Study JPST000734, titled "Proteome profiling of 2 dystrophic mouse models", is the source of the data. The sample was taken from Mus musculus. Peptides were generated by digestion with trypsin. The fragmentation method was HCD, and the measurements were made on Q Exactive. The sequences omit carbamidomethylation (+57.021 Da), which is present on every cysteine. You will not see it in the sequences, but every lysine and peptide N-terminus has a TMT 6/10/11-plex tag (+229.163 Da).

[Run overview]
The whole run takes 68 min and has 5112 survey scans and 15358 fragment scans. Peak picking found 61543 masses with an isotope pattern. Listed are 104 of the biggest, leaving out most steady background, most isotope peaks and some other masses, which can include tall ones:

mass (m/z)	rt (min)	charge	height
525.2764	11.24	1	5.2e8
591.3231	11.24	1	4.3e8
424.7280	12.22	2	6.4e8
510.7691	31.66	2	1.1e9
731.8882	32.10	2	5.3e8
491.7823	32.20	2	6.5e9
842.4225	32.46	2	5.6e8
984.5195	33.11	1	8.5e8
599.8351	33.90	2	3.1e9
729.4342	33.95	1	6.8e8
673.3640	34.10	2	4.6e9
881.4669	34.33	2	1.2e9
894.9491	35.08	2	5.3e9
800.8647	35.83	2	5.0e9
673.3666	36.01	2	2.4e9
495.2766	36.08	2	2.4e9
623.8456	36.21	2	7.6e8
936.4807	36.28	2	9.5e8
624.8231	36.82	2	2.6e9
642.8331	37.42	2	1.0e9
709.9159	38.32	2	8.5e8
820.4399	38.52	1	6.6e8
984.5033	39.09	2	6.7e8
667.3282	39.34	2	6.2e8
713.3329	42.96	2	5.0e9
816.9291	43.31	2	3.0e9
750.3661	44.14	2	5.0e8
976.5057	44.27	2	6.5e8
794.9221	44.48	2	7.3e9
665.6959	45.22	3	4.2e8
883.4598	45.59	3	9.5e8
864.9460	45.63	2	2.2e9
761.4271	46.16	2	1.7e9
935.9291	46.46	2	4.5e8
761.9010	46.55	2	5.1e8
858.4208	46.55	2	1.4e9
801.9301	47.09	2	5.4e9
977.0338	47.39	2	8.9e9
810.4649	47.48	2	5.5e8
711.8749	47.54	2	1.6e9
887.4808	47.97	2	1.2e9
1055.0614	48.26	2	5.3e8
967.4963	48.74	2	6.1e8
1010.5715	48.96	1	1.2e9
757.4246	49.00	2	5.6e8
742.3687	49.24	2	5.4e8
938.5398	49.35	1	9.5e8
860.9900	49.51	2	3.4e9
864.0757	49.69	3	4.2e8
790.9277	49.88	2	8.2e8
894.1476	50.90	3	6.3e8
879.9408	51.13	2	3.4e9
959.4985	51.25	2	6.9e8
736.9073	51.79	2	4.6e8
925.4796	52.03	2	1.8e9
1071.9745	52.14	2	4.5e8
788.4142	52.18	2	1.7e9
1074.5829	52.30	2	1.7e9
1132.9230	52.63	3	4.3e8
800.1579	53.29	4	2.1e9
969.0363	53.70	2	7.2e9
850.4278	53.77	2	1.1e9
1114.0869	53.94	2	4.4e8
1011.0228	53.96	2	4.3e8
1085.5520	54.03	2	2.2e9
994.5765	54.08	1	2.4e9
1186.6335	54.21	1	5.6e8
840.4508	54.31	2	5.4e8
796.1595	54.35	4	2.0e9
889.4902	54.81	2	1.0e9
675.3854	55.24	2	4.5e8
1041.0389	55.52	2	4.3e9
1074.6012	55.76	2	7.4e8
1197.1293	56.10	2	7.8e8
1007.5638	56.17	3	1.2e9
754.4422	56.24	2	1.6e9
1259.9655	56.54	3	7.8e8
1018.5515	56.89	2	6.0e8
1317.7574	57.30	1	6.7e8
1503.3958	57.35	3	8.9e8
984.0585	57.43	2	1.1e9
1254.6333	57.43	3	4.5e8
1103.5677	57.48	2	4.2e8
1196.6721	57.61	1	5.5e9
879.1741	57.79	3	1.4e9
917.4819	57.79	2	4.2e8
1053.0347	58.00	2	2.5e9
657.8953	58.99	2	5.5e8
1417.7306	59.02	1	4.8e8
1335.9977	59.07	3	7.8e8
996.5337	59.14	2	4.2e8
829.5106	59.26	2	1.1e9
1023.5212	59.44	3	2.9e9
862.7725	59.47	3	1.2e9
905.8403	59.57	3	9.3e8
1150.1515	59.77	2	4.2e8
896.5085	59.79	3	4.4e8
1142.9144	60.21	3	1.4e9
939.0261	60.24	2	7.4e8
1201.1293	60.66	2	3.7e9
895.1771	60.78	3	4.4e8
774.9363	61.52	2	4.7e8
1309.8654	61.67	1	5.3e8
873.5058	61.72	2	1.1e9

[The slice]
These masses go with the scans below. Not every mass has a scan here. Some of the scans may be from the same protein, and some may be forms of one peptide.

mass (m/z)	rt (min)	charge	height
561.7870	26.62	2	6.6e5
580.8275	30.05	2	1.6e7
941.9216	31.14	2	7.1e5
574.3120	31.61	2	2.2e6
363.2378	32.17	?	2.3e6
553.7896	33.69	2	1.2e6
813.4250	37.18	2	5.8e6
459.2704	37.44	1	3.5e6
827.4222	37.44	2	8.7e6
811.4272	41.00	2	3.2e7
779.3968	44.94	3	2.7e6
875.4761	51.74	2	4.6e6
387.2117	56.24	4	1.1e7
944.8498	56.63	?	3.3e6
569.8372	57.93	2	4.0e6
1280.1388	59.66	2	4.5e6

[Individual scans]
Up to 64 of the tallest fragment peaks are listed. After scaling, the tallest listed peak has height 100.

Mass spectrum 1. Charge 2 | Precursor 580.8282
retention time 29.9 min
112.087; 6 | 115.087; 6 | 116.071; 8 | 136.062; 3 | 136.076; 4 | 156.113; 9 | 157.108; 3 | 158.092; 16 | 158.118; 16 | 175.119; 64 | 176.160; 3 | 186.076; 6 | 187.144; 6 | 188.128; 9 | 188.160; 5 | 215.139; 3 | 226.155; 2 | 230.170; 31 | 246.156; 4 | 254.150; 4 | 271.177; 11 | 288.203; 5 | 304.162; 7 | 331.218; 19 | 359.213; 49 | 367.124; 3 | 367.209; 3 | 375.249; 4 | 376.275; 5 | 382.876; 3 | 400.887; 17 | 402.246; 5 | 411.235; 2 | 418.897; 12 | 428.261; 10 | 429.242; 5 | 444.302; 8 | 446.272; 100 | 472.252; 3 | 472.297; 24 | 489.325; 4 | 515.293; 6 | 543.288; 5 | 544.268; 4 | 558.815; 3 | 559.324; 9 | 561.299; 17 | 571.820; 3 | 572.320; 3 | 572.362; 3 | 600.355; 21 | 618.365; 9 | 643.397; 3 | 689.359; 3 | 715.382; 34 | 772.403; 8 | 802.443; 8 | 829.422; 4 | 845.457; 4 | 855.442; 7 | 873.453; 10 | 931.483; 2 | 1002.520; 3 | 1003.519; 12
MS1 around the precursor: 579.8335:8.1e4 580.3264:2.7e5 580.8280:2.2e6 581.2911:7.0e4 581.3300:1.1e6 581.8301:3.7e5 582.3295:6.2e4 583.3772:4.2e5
First choice: EIQN[Deamidated]GTLR 0.99
Source protein: Kinectin (Ktn1, Q61595)
Peak assignments:
112.087; 6 <immonium R-NH3> | 115.087; 6 <unknown> | 116.071; 8 <unknown> | 136.062; 3 <unknown> | 136.076; 4 <unknown> | 156.113; 9 <unknown> | 157.108; 3 <y1-H2O> | 158.092; 16 <y1-NH3> | 158.118; 16 <unknown> | 175.119; 64 <y1> | 176.160; 3 <unknown> | 186.076; 6 <unknown> | 187.144; 6 <internal TL-CO> | 188.128; 9 <unknown> | 188.160; 5 <unknown> | 215.139; 3 <internal TL> | 226.155; 2 <unknown> | 230.170; 31 <intact tag> | 246.156; 4 <unknown> | 254.150; 4 <unknown> | 271.177; 11 <y2-NH3> | 288.203; 5 <y2> | 304.162; 7 <unknown> | 331.218; 19 <a1> | 359.213; 49 <b1> | 367.124; 3 <unknown> | 367.209; 3 <unknown> | 375.249; 4 <unknown> | 376.275; 5 <unknown> | 382.876; 3 <unknown> | 400.887; 17 <unknown> | 402.246; 5 <unknown> | 411.235; 2 <unknown> | 418.897; 12 <unknown> | 428.261; 10 <y4-H2O> | 429.242; 5 <y4-NH3> | 444.302; 8 <a2> | 446.272; 100 <y4> | 472.252; 3 <unknown> | 472.297; 24 <b2> | 489.325; 4 <unknown> | 515.293; 6 <unknown> | 543.288; 5 <y5-H2O> | 544.268; 4 <y5-NH3> | 558.815; 3 <unknown> | 559.324; 9 <unknown> | 561.299; 17 <y5> | 571.820; 3 <prec-H2O++> | 572.320; 3 <prec-H2O++ isotope> | 572.362; 3 <a3> | 600.355; 21 <b3> | 618.365; 9 <unknown> | 643.397; 3 <unknown> | 689.359; 3 <y6> | 715.382; 34 <b4> | 772.403; 8 <b5> | 802.443; 8 <y7> | 829.422; 4 <unknown> | 845.457; 4 <a6> | 855.442; 7 <b6-H2O> | 873.453; 10 <b6> | 931.483; 2 <unknown> | 1002.520; 3 <unknown> | 1003.519; 12 <unknown>

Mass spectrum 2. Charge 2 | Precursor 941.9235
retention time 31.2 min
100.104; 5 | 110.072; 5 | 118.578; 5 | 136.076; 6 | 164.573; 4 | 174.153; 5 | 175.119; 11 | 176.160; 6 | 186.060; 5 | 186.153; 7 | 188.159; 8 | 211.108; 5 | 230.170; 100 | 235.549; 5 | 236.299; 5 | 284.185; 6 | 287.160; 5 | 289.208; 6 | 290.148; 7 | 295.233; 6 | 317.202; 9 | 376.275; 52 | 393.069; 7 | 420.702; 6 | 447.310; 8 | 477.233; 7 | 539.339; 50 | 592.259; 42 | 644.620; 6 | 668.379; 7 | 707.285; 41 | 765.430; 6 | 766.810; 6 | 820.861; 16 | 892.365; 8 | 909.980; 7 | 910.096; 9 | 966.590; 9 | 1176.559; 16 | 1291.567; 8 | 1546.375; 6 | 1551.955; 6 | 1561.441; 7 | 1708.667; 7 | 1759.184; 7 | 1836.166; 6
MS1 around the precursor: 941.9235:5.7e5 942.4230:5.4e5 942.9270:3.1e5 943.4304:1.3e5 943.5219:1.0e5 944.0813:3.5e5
First choice: SCDDGQCYEYK 0.99
Source protein: Thrombospondin type-1 domain-containing protein 7A (Thsd7a, Q69ZU6)
Peak assignments:
100.104; 5 <unknown> | 110.072; 5 <unknown> | 118.578; 5 <unknown> | 136.076; 6 <immonium Y> | 164.573; 4 <unknown> | 174.153; 5 <unknown> | 175.119; 11 <unknown> | 176.160; 6 <unknown> | 186.060; 5 <unknown> | 186.153; 7 <unknown> | 188.159; 8 <unknown> | 211.108; 5 <unknown> | 230.170; 100 <intact tag> | 235.549; 5 <unknown> | 236.299; 5 <unknown> | 284.185; 6 <unknown> | 287.160; 5 <unknown> | 289.208; 6 <a1> | 290.148; 7 <unknown> | 295.233; 6 <unknown> | 317.202; 9 <b1> | 376.275; 52 <y1> | 393.069; 7 <unknown> | 420.702; 6 <unknown> | 447.310; 8 <unknown> | 477.233; 7 <b2> | 539.339; 50 <y2> | 592.259; 42 <b3> | 644.620; 6 <unknown> | 668.379; 7 <y3> | 707.285; 41 <b4> | 765.430; 6 <unknown> | 766.810; 6 <unknown> | 820.861; 16 <unknown> | 892.365; 8 <b6> | 909.980; 7 <unknown> | 910.096; 9 <unknown> | 966.590; 9 <unknown> | 1176.559; 16 <y7> | 1291.567; 8 <unknown> | 1546.375; 6 <unknown> | 1551.955; 6 <unknown> | 1561.441; 7 <unknown> | 1708.667; 7 <unknown> | 1759.184; 7 <unknown> | 1836.166; 6 <unknown>

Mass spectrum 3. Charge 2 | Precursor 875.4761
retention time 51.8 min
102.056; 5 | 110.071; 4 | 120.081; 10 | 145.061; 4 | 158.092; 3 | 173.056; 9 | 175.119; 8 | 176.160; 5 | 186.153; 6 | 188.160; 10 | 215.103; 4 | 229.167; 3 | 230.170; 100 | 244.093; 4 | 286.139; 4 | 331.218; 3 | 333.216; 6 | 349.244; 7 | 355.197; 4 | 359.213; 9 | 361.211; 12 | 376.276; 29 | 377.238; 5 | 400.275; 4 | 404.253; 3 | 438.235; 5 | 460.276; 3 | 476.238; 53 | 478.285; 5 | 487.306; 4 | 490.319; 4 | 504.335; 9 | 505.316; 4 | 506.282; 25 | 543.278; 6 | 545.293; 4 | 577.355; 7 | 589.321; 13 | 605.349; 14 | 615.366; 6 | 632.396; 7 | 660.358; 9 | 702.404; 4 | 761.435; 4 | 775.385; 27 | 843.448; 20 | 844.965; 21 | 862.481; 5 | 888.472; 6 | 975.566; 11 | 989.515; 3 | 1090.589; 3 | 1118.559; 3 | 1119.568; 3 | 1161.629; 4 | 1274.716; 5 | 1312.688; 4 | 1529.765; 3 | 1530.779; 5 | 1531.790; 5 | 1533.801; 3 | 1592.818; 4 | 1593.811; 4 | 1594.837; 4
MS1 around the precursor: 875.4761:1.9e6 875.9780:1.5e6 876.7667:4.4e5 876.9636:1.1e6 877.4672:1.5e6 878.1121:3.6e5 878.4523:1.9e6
First choice: MDLADLTEQQK 0.99
Source protein: Mitochondrial ribosome-associated GTPase 1 (Mtg1, Q8R2R6)
Peak assignments:
102.056; 5 <immonium E> | 110.071; 4 <unknown> | 120.081; 10 <unknown> | 145.061; 4 <unknown> | 158.092; 3 <unknown> | 173.056; 9 <unknown> | 175.119; 8 <unknown> | 176.160; 5 <unknown> | 186.153; 6 <unknown> | 188.160; 10 <unknown> | 215.103; 4 <unknown> | 229.167; 3 <unknown> | 230.170; 100 <intact tag> | 244.093; 4 <unknown> | 286.139; 4 <unknown> | 331.218; 3 <unknown> | 333.216; 6 <a1> | 349.244; 7 <unknown> | 355.197; 4 <unknown> | 359.213; 9 <unknown> | 361.211; 12 <b1> | 376.276; 29 <y1> | 377.238; 5 <unknown> | 400.275; 4 <unknown> | 404.253; 3 <unknown> | 438.235; 5 <unknown> | 460.276; 3 <unknown> | 476.238; 53 <b2> | 478.285; 5 <unknown> | 487.306; 4 <y2-NH3> | 490.319; 4 <unknown> | 504.335; 9 <y2> | 505.316; 4 <unknown> | 506.282; 25 <unknown> | 543.278; 6 <unknown> | 545.293; 4 <unknown> | 577.355; 7 <unknown> | 589.321; 13 <b3> | 605.349; 14 <unknown> | 615.366; 6 <y3-NH3> | 632.396; 7 <y3> | 660.358; 9 <b4> | 702.404; 4 <unknown> | 761.435; 4 <y4> | 775.385; 27 <b5> | 843.448; 20 <unknown> | 844.965; 21 <unknown> | 862.481; 5 <y5> | 888.472; 6 <b6> | 975.566; 11 <y6> | 989.515; 3 <b7> | 1090.589; 3 <y7> | 1118.559; 3 <b8> | 1119.568; 3 <b8 isotope> | 1161.629; 4 <y8> | 1274.716; 5 <y9> | 1312.688; 4 <unknown> | 1529.765; 3 <unknown> | 1530.779; 5 <unknown> | 1531.790; 5 <unknown> | 1533.801; 3 <unknown> | 1592.818; 4 <unknown> | 1593.811; 4 <unknown> | 1594.837; 4 <unknown>

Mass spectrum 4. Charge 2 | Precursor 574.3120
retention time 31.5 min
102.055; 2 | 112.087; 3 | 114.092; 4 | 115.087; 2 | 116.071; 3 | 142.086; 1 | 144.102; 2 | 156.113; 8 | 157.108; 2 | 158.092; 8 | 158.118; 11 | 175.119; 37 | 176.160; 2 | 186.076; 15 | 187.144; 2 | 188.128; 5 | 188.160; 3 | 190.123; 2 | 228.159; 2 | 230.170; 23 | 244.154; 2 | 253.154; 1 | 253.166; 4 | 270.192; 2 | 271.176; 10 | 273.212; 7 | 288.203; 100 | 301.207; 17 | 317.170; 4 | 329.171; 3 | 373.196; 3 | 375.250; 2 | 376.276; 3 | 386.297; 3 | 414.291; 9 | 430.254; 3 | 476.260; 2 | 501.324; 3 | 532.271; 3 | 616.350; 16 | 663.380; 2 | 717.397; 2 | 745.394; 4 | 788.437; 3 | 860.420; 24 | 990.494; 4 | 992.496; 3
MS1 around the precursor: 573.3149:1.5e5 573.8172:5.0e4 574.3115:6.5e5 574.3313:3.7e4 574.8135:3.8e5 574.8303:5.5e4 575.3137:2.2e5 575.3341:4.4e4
First choice: ALSDEDIR 0.99
Source protein: Cytochrome P450 4F3 (Cyp4f3, Q99N16)
Peak assignments:
102.055; 2 <immonium E> | 112.087; 3 <immonium R-NH3> | 114.092; 4 <unknown> | 115.087; 2 <unknown> | 116.071; 3 <unknown> | 142.086; 1 <unknown> | 144.102; 2 <unknown> | 156.113; 8 <unknown> | 157.108; 2 <y1-H2O> | 158.092; 8 <y1-NH3> | 158.118; 11 <unknown> | 175.119; 37 <y1> | 176.160; 2 <unknown> | 186.076; 15 <unknown> | 187.144; 2 <unknown> | 188.128; 5 <unknown> | 188.160; 3 <unknown> | 190.123; 2 <unknown> | 228.159; 2 <unknown> | 230.170; 23 <intact tag> | 244.154; 2 <unknown> | 253.154; 1 <unknown> | 253.166; 4 <unknown> | 270.192; 2 <y2-H2O> | 271.176; 10 <y2-NH3> | 273.212; 7 <a1> | 288.203; 100 <y2> | 301.207; 17 <b1> | 317.170; 4 <unknown> | 329.171; 3 <unknown> | 373.196; 3 <unknown> | 375.250; 2 <unknown> | 376.276; 3 <unknown> | 386.297; 3 <a2> | 414.291; 9 <b2> | 430.254; 3 <unknown> | 476.260; 2 <unknown> | 501.324; 3 <b3> | 532.271; 3 <y4> | 616.350; 16 <b4> | 663.380; 2 <unknown> | 717.397; 2 <a5> | 745.394; 4 <b5> | 788.437; 3 <unknown> | 860.420; 24 <b6> | 990.494; 4 <unknown> | 992.496; 3 <unknown>

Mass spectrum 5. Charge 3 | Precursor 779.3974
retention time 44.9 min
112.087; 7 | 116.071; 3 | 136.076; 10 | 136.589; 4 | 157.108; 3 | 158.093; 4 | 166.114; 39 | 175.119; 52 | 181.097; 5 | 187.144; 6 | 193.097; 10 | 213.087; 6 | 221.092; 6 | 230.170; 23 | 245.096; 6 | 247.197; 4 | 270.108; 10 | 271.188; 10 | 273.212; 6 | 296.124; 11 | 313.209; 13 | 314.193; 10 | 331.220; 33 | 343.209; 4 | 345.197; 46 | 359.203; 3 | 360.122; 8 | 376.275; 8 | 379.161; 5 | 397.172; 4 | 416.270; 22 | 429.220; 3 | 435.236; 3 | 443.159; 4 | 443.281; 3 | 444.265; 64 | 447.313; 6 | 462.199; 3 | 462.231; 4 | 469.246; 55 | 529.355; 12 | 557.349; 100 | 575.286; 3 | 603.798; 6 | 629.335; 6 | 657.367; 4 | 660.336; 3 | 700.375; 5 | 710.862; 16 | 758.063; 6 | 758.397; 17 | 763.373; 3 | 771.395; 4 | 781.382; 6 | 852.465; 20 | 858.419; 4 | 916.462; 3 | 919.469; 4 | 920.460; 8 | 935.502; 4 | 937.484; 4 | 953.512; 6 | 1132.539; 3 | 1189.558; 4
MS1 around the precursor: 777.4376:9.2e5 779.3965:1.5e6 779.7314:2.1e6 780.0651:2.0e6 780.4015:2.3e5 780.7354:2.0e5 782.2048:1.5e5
First choice: DVIPM[Oxidation]DTLGPDGYATVDRR 0.99
Source protein: Splicing regulator ARVCF (Arvcf, P98203)
Peak assignments:
112.087; 7 <immonium R-NH3> | 116.071; 3 <unknown> | 136.076; 10 <immonium Y> | 136.589; 4 <unknown> | 157.108; 3 <y1-H2O> | 158.093; 4 <y1-NH3> | 166.114; 39 <y2++> | 175.119; 52 <y1> | 181.097; 5 <unknown> | 187.144; 6 <unknown> | 193.097; 10 <internal GY-CO> | 213.087; 6 <internal PD> | 221.092; 6 <internal GY> | 230.170; 23 <intact tag> | 245.096; 6 <internal PM[Oxidation]> | 247.197; 4 <unknown> | 270.108; 10 <internal GPD> | 271.188; 10 <unknown> | 273.212; 6 <unknown> | 296.124; 11 <unknown> | 313.209; 13 <y2-H2O> | 314.193; 10 <y2-NH3> | 331.220; 33 <y2> | 343.209; 4 <unknown> | 345.197; 46 <b1> | 359.203; 3 <y6++> | 360.122; 8 <internal PM[Oxidation]D> | 376.275; 8 <unknown> | 379.161; 5 <unknown> | 397.172; 4 <unknown> | 416.270; 22 <a2> | 429.220; 3 <y3-NH3> | 435.236; 3 <unknown> | 443.159; 4 <unknown> | 443.281; 3 <unknown> | 444.265; 64 <b2> | 447.313; 6 <unknown> | 462.199; 3 <unknown> | 462.231; 4 <unknown> | 469.246; 55 <y8++> | 529.355; 12 <a3> | 557.349; 100 <b3> | 575.286; 3 <y10++> | 603.798; 6 <y11++> | 629.335; 6 <y5-NH3> | 657.367; 4 <unknown> | 660.336; 3 <y12++> | 700.375; 5 <y6-NH3> | 710.862; 16 <y13++> | 758.063; 6 <prec-CH4SO+++> | 758.397; 17 <unknown> | 763.373; 3 <unknown> | 771.395; 4 <unknown> | 781.382; 6 <unknown> | 852.465; 20 <b6-CH4SO> | 858.419; 4 <unknown> | 916.462; 3 <b6> | 919.469; 4 <y8-H2O> | 920.460; 8 <y8-NH3> | 935.502; 4 <unknown> | 937.484; 4 <y8> | 953.512; 6 <b7-CH4SO> | 1132.539; 3 <y10-NH3> | 1189.558; 4 <y11-NH3>

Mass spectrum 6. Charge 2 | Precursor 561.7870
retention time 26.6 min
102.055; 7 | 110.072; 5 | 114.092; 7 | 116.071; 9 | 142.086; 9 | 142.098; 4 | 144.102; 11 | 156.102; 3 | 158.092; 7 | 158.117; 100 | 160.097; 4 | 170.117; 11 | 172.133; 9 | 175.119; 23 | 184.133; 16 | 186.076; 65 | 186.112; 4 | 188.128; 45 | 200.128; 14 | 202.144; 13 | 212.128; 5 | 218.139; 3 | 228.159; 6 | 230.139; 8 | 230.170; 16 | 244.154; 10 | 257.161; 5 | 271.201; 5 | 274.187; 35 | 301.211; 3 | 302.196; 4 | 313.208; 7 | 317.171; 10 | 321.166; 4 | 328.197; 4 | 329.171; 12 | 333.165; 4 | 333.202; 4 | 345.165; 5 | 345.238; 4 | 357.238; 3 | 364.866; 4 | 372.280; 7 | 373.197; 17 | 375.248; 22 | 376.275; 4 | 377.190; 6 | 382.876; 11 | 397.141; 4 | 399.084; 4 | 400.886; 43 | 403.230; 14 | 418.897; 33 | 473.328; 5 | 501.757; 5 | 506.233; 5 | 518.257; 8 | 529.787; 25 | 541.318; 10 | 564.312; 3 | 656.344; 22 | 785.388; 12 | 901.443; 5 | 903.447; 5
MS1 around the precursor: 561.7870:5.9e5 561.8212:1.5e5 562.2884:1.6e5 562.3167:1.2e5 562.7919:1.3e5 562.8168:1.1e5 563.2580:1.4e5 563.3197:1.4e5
First choice: M[Oxidation]IDDEVR 0.90
Source protein: Mitochondrial inner membrane m-AAA protease component AFG3L2 (Afg3l2, Q8JZQ2)
Peak assignments:
102.055; 7 <immonium E> | 110.072; 5 <unknown> | 114.092; 7 <unknown> | 116.071; 9 <unknown> | 142.086; 9 <unknown> | 142.098; 4 <unknown> | 144.102; 11 <unknown> | 156.102; 3 <unknown> | 158.092; 7 <y1-NH3> | 158.117; 100 <unknown> | 160.097; 4 <unknown> | 170.117; 11 <unknown> | 172.133; 9 <unknown> | 175.119; 23 <y1> | 184.133; 16 <unknown> | 186.076; 65 <unknown> | 186.112; 4 <unknown> | 188.128; 45 <unknown> | 200.128; 14 <unknown> | 202.144; 13 <unknown> | 212.128; 5 <unknown> | 218.139; 3 <unknown> | 228.159; 6 <unknown> | 230.139; 8 <unknown> | 230.170; 16 <intact tag> | 244.154; 10 <unknown> | 257.161; 5 <y2-NH3> | 271.201; 5 <unknown> | 274.187; 35 <y2> | 301.211; 3 <unknown> | 302.196; 4 <unknown> | 313.208; 7 <unknown> | 317.171; 10 <unknown> | 321.166; 4 <unknown> | 328.197; 4 <unknown> | 329.171; 12 <unknown> | 333.165; 4 <unknown> | 333.202; 4 <unknown> | 345.165; 5 <unknown> | 345.238; 4 <unknown> | 357.238; 3 <unknown> | 364.866; 4 <unknown> | 372.280; 7 <unknown> | 373.197; 17 <unknown> | 375.248; 22 <unknown> | 376.275; 4 <unknown> | 377.190; 6 <unknown> | 382.876; 11 <unknown> | 397.141; 4 <unknown> | 399.084; 4 <unknown> | 400.886; 43 <unknown> | 403.230; 14 <y3> | 418.897; 33 <unknown> | 473.328; 5 <unknown> | 501.757; 5 <unknown> | 506.233; 5 <unknown> | 518.257; 8 <y4> | 529.787; 25 <prec-CH4SO++> | 541.318; 10 <b3-CH4SO> | 564.312; 3 <unknown> | 656.344; 22 <b4-CH4SO> | 785.388; 12 <b5-CH4SO> | 901.443; 5 <unknown> | 903.447; 5 <unknown>

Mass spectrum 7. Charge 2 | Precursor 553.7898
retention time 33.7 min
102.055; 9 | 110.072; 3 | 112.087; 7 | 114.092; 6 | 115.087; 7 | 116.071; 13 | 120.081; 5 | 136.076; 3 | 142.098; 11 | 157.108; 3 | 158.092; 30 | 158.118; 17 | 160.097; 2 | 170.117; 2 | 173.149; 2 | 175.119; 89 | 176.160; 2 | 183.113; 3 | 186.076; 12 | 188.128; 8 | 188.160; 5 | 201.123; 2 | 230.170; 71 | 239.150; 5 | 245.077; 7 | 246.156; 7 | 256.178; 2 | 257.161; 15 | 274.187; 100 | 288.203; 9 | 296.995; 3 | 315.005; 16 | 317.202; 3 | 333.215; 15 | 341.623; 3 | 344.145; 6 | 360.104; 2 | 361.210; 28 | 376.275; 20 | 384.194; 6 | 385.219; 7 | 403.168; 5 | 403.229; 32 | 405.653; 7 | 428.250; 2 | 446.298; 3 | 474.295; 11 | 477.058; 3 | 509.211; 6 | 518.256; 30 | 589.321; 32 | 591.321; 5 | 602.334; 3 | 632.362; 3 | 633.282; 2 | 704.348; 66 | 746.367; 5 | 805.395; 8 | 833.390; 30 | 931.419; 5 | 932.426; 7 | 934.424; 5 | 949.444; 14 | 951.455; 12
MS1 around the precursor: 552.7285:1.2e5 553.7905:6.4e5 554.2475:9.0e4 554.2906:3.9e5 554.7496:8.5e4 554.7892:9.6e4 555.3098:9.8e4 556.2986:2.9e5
Relative to scan 6, this peptide measures about 15.99 Da lighter. Shared peaks include that scan's y1, y2, y3 and y4.
First choice: MIDDEVR 0.99
Source protein: Mitochondrial inner membrane m-AAA protease component AFG3L2 (Afg3l2, Q8JZQ2)
Peak assignments:
102.055; 9 <immonium E> | 110.072; 3 <unknown> | 112.087; 7 <immonium R-NH3> | 114.092; 6 <unknown> | 115.087; 7 <unknown> | 116.071; 13 <unknown> | 120.081; 5 <unknown> | 136.076; 3 <unknown> | 142.098; 11 <unknown> | 157.108; 3 <y1-H2O> | 158.092; 30 <y1-NH3> | 158.118; 17 <unknown> | 160.097; 2 <unknown> | 170.117; 2 <unknown> | 173.149; 2 <unknown> | 175.119; 89 <y1> | 176.160; 2 <unknown> | 183.113; 3 <unknown> | 186.076; 12 <unknown> | 188.128; 8 <unknown> | 188.160; 5 <unknown> | 201.123; 2 <unknown> | 230.170; 71 <intact tag> | 239.150; 5 <unknown> | 245.077; 7 <internal DE> | 246.156; 7 <unknown> | 256.178; 2 <y2-H2O> | 257.161; 15 <y2-NH3> | 274.187; 100 <y2> | 288.203; 9 <unknown> | 296.995; 3 <unknown> | 315.005; 16 <unknown> | 317.202; 3 <unknown> | 333.215; 15 <a1> | 341.623; 3 <unknown> | 344.145; 6 <internal IDD> | 360.104; 2 <internal DDE> | 361.210; 28 <b1> | 376.275; 20 <unknown> | 384.194; 6 <unknown> | 385.219; 7 <y3-H2O> | 403.168; 5 <unknown> | 403.229; 32 <y3> | 405.653; 7 <unknown> | 428.250; 2 <unknown> | 446.298; 3 <a2> | 474.295; 11 <b2> | 477.058; 3 <unknown> | 509.211; 6 <unknown> | 518.256; 30 <y4> | 589.321; 32 <b3> | 591.321; 5 <unknown> | 602.334; 3 <unknown> | 632.362; 3 <unknown> | 633.282; 2 <y5> | 704.348; 66 <b4> | 746.367; 5 <y6> | 805.395; 8 <a5> | 833.390; 30 <b5> | 931.419; 5 <unknown> | 932.426; 7 <unknown> | 934.424; 5 <unknown> | 949.444; 14 <unknown> | 951.455; 12 <unknown>

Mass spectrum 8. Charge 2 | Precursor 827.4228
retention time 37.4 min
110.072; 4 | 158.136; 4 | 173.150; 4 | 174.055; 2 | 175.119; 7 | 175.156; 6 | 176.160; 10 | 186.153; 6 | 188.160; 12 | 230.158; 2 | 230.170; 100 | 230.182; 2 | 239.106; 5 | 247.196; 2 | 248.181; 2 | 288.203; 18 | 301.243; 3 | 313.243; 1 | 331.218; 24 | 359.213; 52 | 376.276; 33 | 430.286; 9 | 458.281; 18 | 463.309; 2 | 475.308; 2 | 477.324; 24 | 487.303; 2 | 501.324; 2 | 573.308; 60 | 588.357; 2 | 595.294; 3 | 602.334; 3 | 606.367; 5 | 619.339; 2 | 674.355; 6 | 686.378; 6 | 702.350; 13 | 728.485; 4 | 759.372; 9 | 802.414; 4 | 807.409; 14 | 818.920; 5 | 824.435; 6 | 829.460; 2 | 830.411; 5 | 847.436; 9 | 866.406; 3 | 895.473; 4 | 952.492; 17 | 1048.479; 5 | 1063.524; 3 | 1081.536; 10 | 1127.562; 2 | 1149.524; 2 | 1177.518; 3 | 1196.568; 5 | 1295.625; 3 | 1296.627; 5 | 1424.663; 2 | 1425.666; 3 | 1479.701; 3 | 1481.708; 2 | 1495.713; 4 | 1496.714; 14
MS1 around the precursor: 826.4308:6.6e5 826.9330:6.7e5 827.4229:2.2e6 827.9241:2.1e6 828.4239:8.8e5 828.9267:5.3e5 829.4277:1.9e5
First choice: EVDEGAW[Dioxidation]ETK 0.90
Source protein: Protein LYRIC (Mtdh, Q80WJ7)
Peak assignments:
110.072; 4 <unknown> | 158.136; 4 <unknown> | 173.150; 4 <unknown> | 174.055; 2 <unknown> | 175.119; 7 <unknown> | 175.156; 6 <unknown> | 176.160; 10 <unknown> | 186.153; 6 <unknown> | 188.160; 12 <unknown> | 230.158; 2 <unknown> | 230.170; 100 <intact tag> | 230.182; 2 <unknown> | 239.106; 5 <unknown> | 247.196; 2 <unknown> | 248.181; 2 <unknown> | 288.203; 18 <unknown> | 301.243; 3 <unknown> | 313.243; 1 <unknown> | 331.218; 24 <a1> | 359.213; 52 <b1> | 376.276; 33 <y1> | 430.286; 9 <a2> | 458.281; 18 <b2> | 463.309; 2 <unknown> | 475.308; 2 <unknown> | 477.324; 24 <y2> | 487.303; 2 <unknown> | 501.324; 2 <unknown> | 573.308; 60 <b3> | 588.357; 2 <y3-H2O> | 595.294; 3 <unknown> | 602.334; 3 <unknown> | 606.367; 5 <y3> | 619.339; 2 <unknown> | 674.355; 6 <a4> | 686.378; 6 <unknown> | 702.350; 13 <b4> | 728.485; 4 <unknown> | 759.372; 9 <b5> | 802.414; 4 <a6> | 807.409; 14 <y4-NH3> | 818.920; 5 <unknown> | 824.435; 6 <y4> | 829.460; 2 <unknown> | 830.411; 5 <b6> | 847.436; 9 <unknown> | 866.406; 3 <unknown> | 895.473; 4 <y5> | 952.492; 17 <y6> | 1048.479; 5 <b7> | 1063.524; 3 <y7-H2O> | 1081.536; 10 <y7> | 1127.562; 2 <unknown> | 1149.524; 2 <a8> | 1177.518; 3 <b8> | 1196.568; 5 <y8> | 1295.625; 3 <y9> | 1296.627; 5 <y9 isotope> | 1424.663; 2 <unknown> | 1425.666; 3 <unknown> | 1479.701; 3 <unknown> | 1481.708; 2 <unknown> | 1495.713; 4 <unknown> | 1496.714; 14 <unknown>

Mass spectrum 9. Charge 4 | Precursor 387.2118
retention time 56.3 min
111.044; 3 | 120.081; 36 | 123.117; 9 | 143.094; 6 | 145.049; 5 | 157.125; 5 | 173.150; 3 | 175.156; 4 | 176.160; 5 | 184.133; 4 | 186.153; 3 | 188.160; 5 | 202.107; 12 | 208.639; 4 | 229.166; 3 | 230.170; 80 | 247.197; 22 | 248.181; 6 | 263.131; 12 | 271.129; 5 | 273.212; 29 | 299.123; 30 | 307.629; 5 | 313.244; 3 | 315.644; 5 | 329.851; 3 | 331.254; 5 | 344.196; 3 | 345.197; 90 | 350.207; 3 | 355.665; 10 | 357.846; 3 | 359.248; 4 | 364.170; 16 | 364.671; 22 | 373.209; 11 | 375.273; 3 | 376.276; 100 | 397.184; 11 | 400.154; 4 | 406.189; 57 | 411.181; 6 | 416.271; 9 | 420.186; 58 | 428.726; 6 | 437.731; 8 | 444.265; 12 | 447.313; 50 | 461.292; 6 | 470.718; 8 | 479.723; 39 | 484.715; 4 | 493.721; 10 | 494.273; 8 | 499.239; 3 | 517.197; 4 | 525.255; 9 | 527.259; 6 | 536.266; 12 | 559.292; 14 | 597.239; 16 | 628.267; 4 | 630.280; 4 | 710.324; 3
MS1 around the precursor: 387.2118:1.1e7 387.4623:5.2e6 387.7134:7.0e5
First choice: not identified

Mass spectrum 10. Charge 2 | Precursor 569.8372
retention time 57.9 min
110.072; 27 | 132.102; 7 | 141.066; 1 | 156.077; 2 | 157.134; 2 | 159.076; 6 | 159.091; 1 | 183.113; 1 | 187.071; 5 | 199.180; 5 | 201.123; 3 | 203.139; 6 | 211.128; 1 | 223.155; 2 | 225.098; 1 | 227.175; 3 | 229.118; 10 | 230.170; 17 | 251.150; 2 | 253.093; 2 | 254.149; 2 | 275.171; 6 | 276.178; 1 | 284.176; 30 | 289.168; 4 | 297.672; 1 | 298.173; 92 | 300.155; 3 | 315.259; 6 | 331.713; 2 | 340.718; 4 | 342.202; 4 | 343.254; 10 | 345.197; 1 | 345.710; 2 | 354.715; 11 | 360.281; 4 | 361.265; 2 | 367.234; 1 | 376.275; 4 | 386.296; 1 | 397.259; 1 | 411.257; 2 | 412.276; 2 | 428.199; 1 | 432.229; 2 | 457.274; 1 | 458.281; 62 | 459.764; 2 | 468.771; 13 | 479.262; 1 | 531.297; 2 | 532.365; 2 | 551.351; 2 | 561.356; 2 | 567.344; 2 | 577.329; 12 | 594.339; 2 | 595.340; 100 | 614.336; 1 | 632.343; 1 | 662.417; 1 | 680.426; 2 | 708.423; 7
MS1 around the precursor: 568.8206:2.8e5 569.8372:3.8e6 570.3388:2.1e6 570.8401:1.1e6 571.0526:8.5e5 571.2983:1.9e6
First choice: IDHILDAL 0.99
Source protein: Dolichyl-diphosphooligosaccharide--protein glycosyltransferase subunit 1 (Rpn1, Q91YQ5)
Peak assignments:
110.072; 27 <immonium H> | 132.102; 7 <y1> | 141.066; 1 <unknown> | 156.077; 2 <unknown> | 157.134; 2 <unknown> | 159.076; 6 <internal DA-CO> | 159.091; 1 <unknown> | 183.113; 1 <unknown> | 187.071; 5 <internal DA> | 199.180; 5 <internal IL-CO> | 201.123; 3 <internal LD-CO> | 203.139; 6 <y2> | 211.128; 1 <unknown> | 223.155; 2 <internal HI-CO> | 225.098; 1 <internal DH-CO> | 227.175; 3 <internal IL> | 229.118; 10 <internal LD> | 230.170; 17 <intact tag> | 251.150; 2 <internal HI> | 253.093; 2 <internal DH> | 254.149; 2 <unknown> | 275.171; 6 <unknown> | 276.178; 1 <unknown> | 284.176; 30 <unknown> | 289.168; 4 <unknown> | 297.672; 1 <unknown> | 298.173; 92 <unknown> | 300.155; 3 <y3-H2O> | 315.259; 6 <a1> | 331.713; 2 <unknown> | 340.718; 4 <unknown> | 342.202; 4 <internal ILD> | 343.254; 10 <b1> | 345.197; 1 <unknown> | 345.710; 2 <b4-H2O++> | 354.715; 11 <b4++> | 360.281; 4 <unknown> | 361.265; 2 <unknown> | 367.234; 1 <unknown> | 376.275; 4 <unknown> | 386.296; 1 <unknown> | 397.259; 1 <unknown> | 411.257; 2 <b5++> | 412.276; 2 <unknown> | 428.199; 1 <unknown> | 432.229; 2 <unknown> | 457.274; 1 <unknown> | 458.281; 62 <b2> | 459.764; 2 <b6-H2O++> | 468.771; 13 <b6++> | 479.262; 1 <internal DHIL> | 531.297; 2 <unknown> | 532.365; 2 <unknown> | 551.351; 2 <unknown> | 561.356; 2 <unknown> | 567.344; 2 <a3> | 577.329; 12 <b3-H2O> | 594.339; 2 <unknown> | 595.340; 100 <b3> | 614.336; 1 <unknown> | 632.343; 1 <unknown> | 662.417; 1 <unknown> | 680.426; 2 <a4> | 708.423; 7 <b4>

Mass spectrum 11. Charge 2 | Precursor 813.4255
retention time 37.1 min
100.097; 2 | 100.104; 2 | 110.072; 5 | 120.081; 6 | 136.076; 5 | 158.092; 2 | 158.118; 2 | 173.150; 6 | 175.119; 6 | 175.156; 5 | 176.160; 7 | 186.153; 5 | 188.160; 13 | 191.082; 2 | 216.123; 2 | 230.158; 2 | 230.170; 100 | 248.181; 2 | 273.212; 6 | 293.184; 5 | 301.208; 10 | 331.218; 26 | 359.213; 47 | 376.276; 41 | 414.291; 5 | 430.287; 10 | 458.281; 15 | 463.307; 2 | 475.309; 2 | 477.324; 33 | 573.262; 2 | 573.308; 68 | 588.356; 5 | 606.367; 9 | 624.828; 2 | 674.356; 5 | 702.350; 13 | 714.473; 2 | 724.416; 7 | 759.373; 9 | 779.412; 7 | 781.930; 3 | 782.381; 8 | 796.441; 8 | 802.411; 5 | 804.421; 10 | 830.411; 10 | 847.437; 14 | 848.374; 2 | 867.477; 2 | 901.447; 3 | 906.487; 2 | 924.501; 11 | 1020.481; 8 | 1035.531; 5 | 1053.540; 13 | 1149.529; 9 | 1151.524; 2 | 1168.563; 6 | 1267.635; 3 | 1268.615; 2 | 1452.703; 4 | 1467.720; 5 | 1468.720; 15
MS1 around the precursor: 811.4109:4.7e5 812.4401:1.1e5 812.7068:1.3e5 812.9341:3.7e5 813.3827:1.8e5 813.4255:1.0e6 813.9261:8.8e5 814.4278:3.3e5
Relative to scan 8, the neutral mass is about 27.99 Da lighter. The peaks in common include scan 8's b2, b3, b4, b5, b6, y1, y2 and y3. Shifted by that mass: that scan's b7 to 1020.481, b8 to 1149.529, y4 to 796.441, y5 to 867.477, y6 to 924.501.
First choice: EVDEGAW[Trp->Kynurenin]ETK 0.90
Source protein: Protein LYRIC (Mtdh, Q80WJ7)
Peak assignments:
100.097; 2 <unknown> | 100.104; 2 <unknown> | 110.072; 5 <unknown> | 120.081; 6 <unknown> | 136.076; 5 <unknown> | 158.092; 2 <unknown> | 158.118; 2 <unknown> | 173.150; 6 <unknown> | 175.119; 6 <unknown> | 175.156; 5 <unknown> | 176.160; 7 <unknown> | 186.153; 5 <unknown> | 188.160; 13 <unknown> | 191.082; 2 <unknown> | 216.123; 2 <unknown> | 230.158; 2 <unknown> | 230.170; 100 <intact tag> | 248.181; 2 <unknown> | 273.212; 6 <unknown> | 293.184; 5 <unknown> | 301.208; 10 <unknown> | 331.218; 26 <a1> | 359.213; 47 <b1> | 376.276; 41 <y1> | 414.291; 5 <unknown> | 430.287; 10 <a2> | 458.281; 15 <b2> | 463.307; 2 <unknown> | 475.309; 2 <unknown> | 477.324; 33 <y2> | 573.262; 2 <unknown> | 573.308; 68 <b3> | 588.356; 5 <y3-H2O> | 606.367; 9 <y3> | 624.828; 2 <unknown> | 674.356; 5 <a4> | 702.350; 13 <b4> | 714.473; 2 <unknown> | 724.416; 7 <unknown> | 759.373; 9 <b5> | 779.412; 7 <y4-NH3> | 781.930; 3 <unknown> | 782.381; 8 <unknown> | 796.441; 8 <y4> | 802.411; 5 <a6> | 804.421; 10 <prec-H2O++> | 830.411; 10 <b6> | 847.437; 14 <unknown> | 848.374; 2 <unknown> | 867.477; 2 <y5> | 901.447; 3 <unknown> | 906.487; 2 <y6-H2O> | 924.501; 11 <y6> | 1020.481; 8 <b7> | 1035.531; 5 <y7-H2O> | 1053.540; 13 <y7> | 1149.529; 9 <b8> | 1151.524; 2 <unknown> | 1168.563; 6 <y8> | 1267.635; 3 <y9> | 1268.615; 2 <unknown> | 1452.703; 4 <unknown> | 1467.720; 5 <unknown> | 1468.720; 15 <unknown>

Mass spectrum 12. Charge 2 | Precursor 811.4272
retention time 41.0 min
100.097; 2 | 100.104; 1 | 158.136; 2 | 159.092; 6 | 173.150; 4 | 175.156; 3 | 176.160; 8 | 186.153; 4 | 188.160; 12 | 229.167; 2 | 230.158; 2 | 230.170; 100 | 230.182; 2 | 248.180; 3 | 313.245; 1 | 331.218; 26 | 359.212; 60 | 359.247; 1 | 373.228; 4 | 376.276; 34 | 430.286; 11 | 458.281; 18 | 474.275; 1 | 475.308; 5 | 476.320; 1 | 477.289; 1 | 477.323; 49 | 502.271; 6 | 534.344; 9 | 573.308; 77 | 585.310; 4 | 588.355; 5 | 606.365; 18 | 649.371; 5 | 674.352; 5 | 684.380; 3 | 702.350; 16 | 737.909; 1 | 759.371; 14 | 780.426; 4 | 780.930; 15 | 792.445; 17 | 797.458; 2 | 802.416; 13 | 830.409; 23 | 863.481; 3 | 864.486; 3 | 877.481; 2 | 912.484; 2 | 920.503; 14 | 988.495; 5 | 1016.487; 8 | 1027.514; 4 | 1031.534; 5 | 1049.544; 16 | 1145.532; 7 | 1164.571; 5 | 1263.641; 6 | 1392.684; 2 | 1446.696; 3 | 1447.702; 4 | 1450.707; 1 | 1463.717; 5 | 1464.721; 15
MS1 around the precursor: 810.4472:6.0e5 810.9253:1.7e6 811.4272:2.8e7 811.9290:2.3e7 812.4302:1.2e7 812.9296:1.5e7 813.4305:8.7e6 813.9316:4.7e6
Compared with scan 11, the neutral mass is about 4.00 Da lighter. Shared peaks include that scan's b2, b3, b4, b5, b6, y1, y2 and y3. Shifted by that mass: that scan's b7 to 1016.487, b8 to 1145.532, y4 to 792.445, y5 to 863.481, y6 to 920.503.
First choice: EVDEGAWETK 0.99
Source protein: Protein LYRIC (Mtdh, Q80WJ7)
Peak assignments:
100.097; 2 <unknown> | 100.104; 1 <unknown> | 158.136; 2 <unknown> | 159.092; 6 <immonium W> | 173.150; 4 <unknown> | 175.156; 3 <unknown> | 176.160; 8 <unknown> | 186.153; 4 <unknown> | 188.160; 12 <unknown> | 229.167; 2 <unknown> | 230.158; 2 <unknown> | 230.170; 100 <intact tag> | 230.182; 2 <unknown> | 248.180; 3 <unknown> | 313.245; 1 <unknown> | 331.218; 26 <a1> | 359.212; 60 <b1> | 359.247; 1 <y1-NH3> | 373.228; 4 <unknown> | 376.276; 34 <y1> | 430.286; 11 <a2> | 458.281; 18 <b2> | 474.275; 1 <unknown> | 475.308; 5 <unknown> | 476.320; 1 <unknown> | 477.289; 1 <unknown> | 477.323; 49 <y2> | 502.271; 6 <unknown> | 534.344; 9 <unknown> | 573.308; 77 <b3> | 585.310; 4 <unknown> | 588.355; 5 <y3-H2O> | 606.365; 18 <y3> | 649.371; 5 <unknown> | 674.352; 5 <a4> | 684.380; 3 <unknown> | 702.350; 16 <b4> | 737.909; 1 <unknown> | 759.371; 14 <b5> | 780.426; 4 <unknown> | 780.930; 15 <unknown> | 792.445; 17 <y4> | 797.458; 2 <unknown> | 802.416; 13 <prec-H2O++> | 830.409; 23 <b6> | 863.481; 3 <y5> | 864.486; 3 <y5 isotope> | 877.481; 2 <unknown> | 912.484; 2 <unknown> | 920.503; 14 <y6> | 988.495; 5 <a7> | 1016.487; 8 <b7> | 1027.514; 4 <unknown> | 1031.534; 5 <y7-H2O> | 1049.544; 16 <y7> | 1145.532; 7 <b8> | 1164.571; 5 <y8> | 1263.641; 6 <y9> | 1392.684; 2 <unknown> | 1446.696; 3 <unknown> | 1447.702; 4 <unknown> | 1450.707; 1 <unknown> | 1463.717; 5 <unknown> | 1464.721; 15 <unknown>

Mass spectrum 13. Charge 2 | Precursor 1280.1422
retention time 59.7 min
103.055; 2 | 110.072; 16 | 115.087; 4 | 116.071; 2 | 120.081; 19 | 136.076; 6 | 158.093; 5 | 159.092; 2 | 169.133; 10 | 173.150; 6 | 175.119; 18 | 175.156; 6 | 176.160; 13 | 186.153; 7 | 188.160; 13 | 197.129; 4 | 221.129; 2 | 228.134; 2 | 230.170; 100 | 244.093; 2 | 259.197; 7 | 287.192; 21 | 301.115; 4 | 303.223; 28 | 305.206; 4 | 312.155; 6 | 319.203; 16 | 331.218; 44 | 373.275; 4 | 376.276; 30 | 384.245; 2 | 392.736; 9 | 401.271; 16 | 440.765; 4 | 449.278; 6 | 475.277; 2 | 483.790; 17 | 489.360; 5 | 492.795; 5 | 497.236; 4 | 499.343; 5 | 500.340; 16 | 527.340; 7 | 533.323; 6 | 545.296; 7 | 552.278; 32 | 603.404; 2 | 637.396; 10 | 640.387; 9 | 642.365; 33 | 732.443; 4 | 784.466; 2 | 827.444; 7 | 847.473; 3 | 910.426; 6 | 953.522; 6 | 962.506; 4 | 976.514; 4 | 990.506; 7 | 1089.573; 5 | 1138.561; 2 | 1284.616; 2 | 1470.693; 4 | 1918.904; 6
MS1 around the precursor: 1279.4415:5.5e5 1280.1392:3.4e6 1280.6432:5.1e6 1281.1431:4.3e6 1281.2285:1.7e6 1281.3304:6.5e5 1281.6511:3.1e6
First choice: TPVDGQYVWFNIGSVDTFER 0.99
Source protein: Mitochondrial inner membrane m-AAA protease component AFG3L2 (Afg3l2, Q8JZQ2)
Peak assignments:
103.055; 2 <unknown> | 110.072; 16 <unknown> | 115.087; 4 <unknown> | 116.071; 2 <unknown> | 120.081; 19 <immonium F> | 136.076; 6 <immonium Y> | 158.093; 5 <y1-NH3> | 159.092; 2 <immonium W> | 169.133; 10 <unknown> | 173.150; 6 <unknown> | 175.119; 18 <y1> | 175.156; 6 <unknown> | 176.160; 13 <unknown> | 186.153; 7 <unknown> | 188.160; 13 <unknown> | 197.129; 4 <unknown> | 221.129; 2 <unknown> | 228.134; 2 <unknown> | 230.170; 100 <intact tag> | 244.093; 2 <unknown> | 259.197; 7 <unknown> | 287.192; 21 <unknown> | 301.115; 4 <internal DGQ> | 303.223; 28 <a1> | 305.206; 4 <unknown> | 312.155; 6 <internal PVD> | 319.203; 16 <unknown> | 331.218; 44 <b1> | 373.275; 4 <unknown> | 376.276; 30 <unknown> | 384.245; 2 <unknown> | 392.736; 9 <unknown> | 401.271; 16 <unknown> | 440.765; 4 <unknown> | 449.278; 6 <unknown> | 475.277; 2 <unknown> | 483.790; 17 <unknown> | 489.360; 5 <unknown> | 492.795; 5 <unknown> | 497.236; 4 <internal PVDGQ> | 499.343; 5 <a3> | 500.340; 16 <unknown> | 527.340; 7 <b3> | 533.323; 6 <unknown> | 545.296; 7 <unknown> | 552.278; 32 <y4> | 603.404; 2 <unknown> | 637.396; 10 <unknown> | 640.387; 9 <unknown> | 642.365; 33 <b4> | 732.443; 4 <unknown> | 784.466; 2 <unknown> | 827.444; 7 <b6> | 847.473; 3 <unknown> | 910.426; 6 <y8> | 953.522; 6 <unknown> | 962.506; 4 <unknown> | 976.514; 4 <unknown> | 990.506; 7 <b7> | 1089.573; 5 <b8> | 1138.561; 2 <unknown> | 1284.616; 2 <y11> | 1470.693; 4 <y12> | 1918.904; 6 <unknown>

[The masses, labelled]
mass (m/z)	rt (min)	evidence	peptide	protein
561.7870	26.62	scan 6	M[Oxidation]IDDEVR	Afg3l2
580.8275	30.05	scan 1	EIQN[Deamidated]GTLR	Ktn1
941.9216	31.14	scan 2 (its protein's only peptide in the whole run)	SCDDGQCYEYK	Thsd7a (rests on one peptide)
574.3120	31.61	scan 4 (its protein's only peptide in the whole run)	ALSDEDIR	Cyp4f3 (rests on one peptide)
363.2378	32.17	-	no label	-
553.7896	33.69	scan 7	MIDDEVR	Afg3l2
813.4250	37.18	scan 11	EVDEGAW[Trp->Kynurenin]ETK	Mtdh
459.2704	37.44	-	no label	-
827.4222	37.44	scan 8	EVDEGAW[Dioxidation]ETK	Mtdh
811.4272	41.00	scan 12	EVDEGAWETK	Mtdh
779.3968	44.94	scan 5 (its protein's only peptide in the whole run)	DVIPM[Oxidation]DTLGPDGYATVDRR	Arvcf (rests on one peptide)
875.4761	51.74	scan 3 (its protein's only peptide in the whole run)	MDLADLTEQQK	Mtg1 (rests on one peptide)
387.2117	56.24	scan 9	no label	-
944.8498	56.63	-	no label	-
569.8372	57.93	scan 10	IDHILDAL	Rpn1
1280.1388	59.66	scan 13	TPVDGQYVWFNIGSVDTFER	Afg3l2

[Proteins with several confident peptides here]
- Scans 6, 7 and 13: 2 peptides of Mitochondrial inner membrane m-AAA protease component AFG3L2 (Afg3l2, Q8JZQ2). These scans cover residues 204-223 and 695-701 of its 802 residues.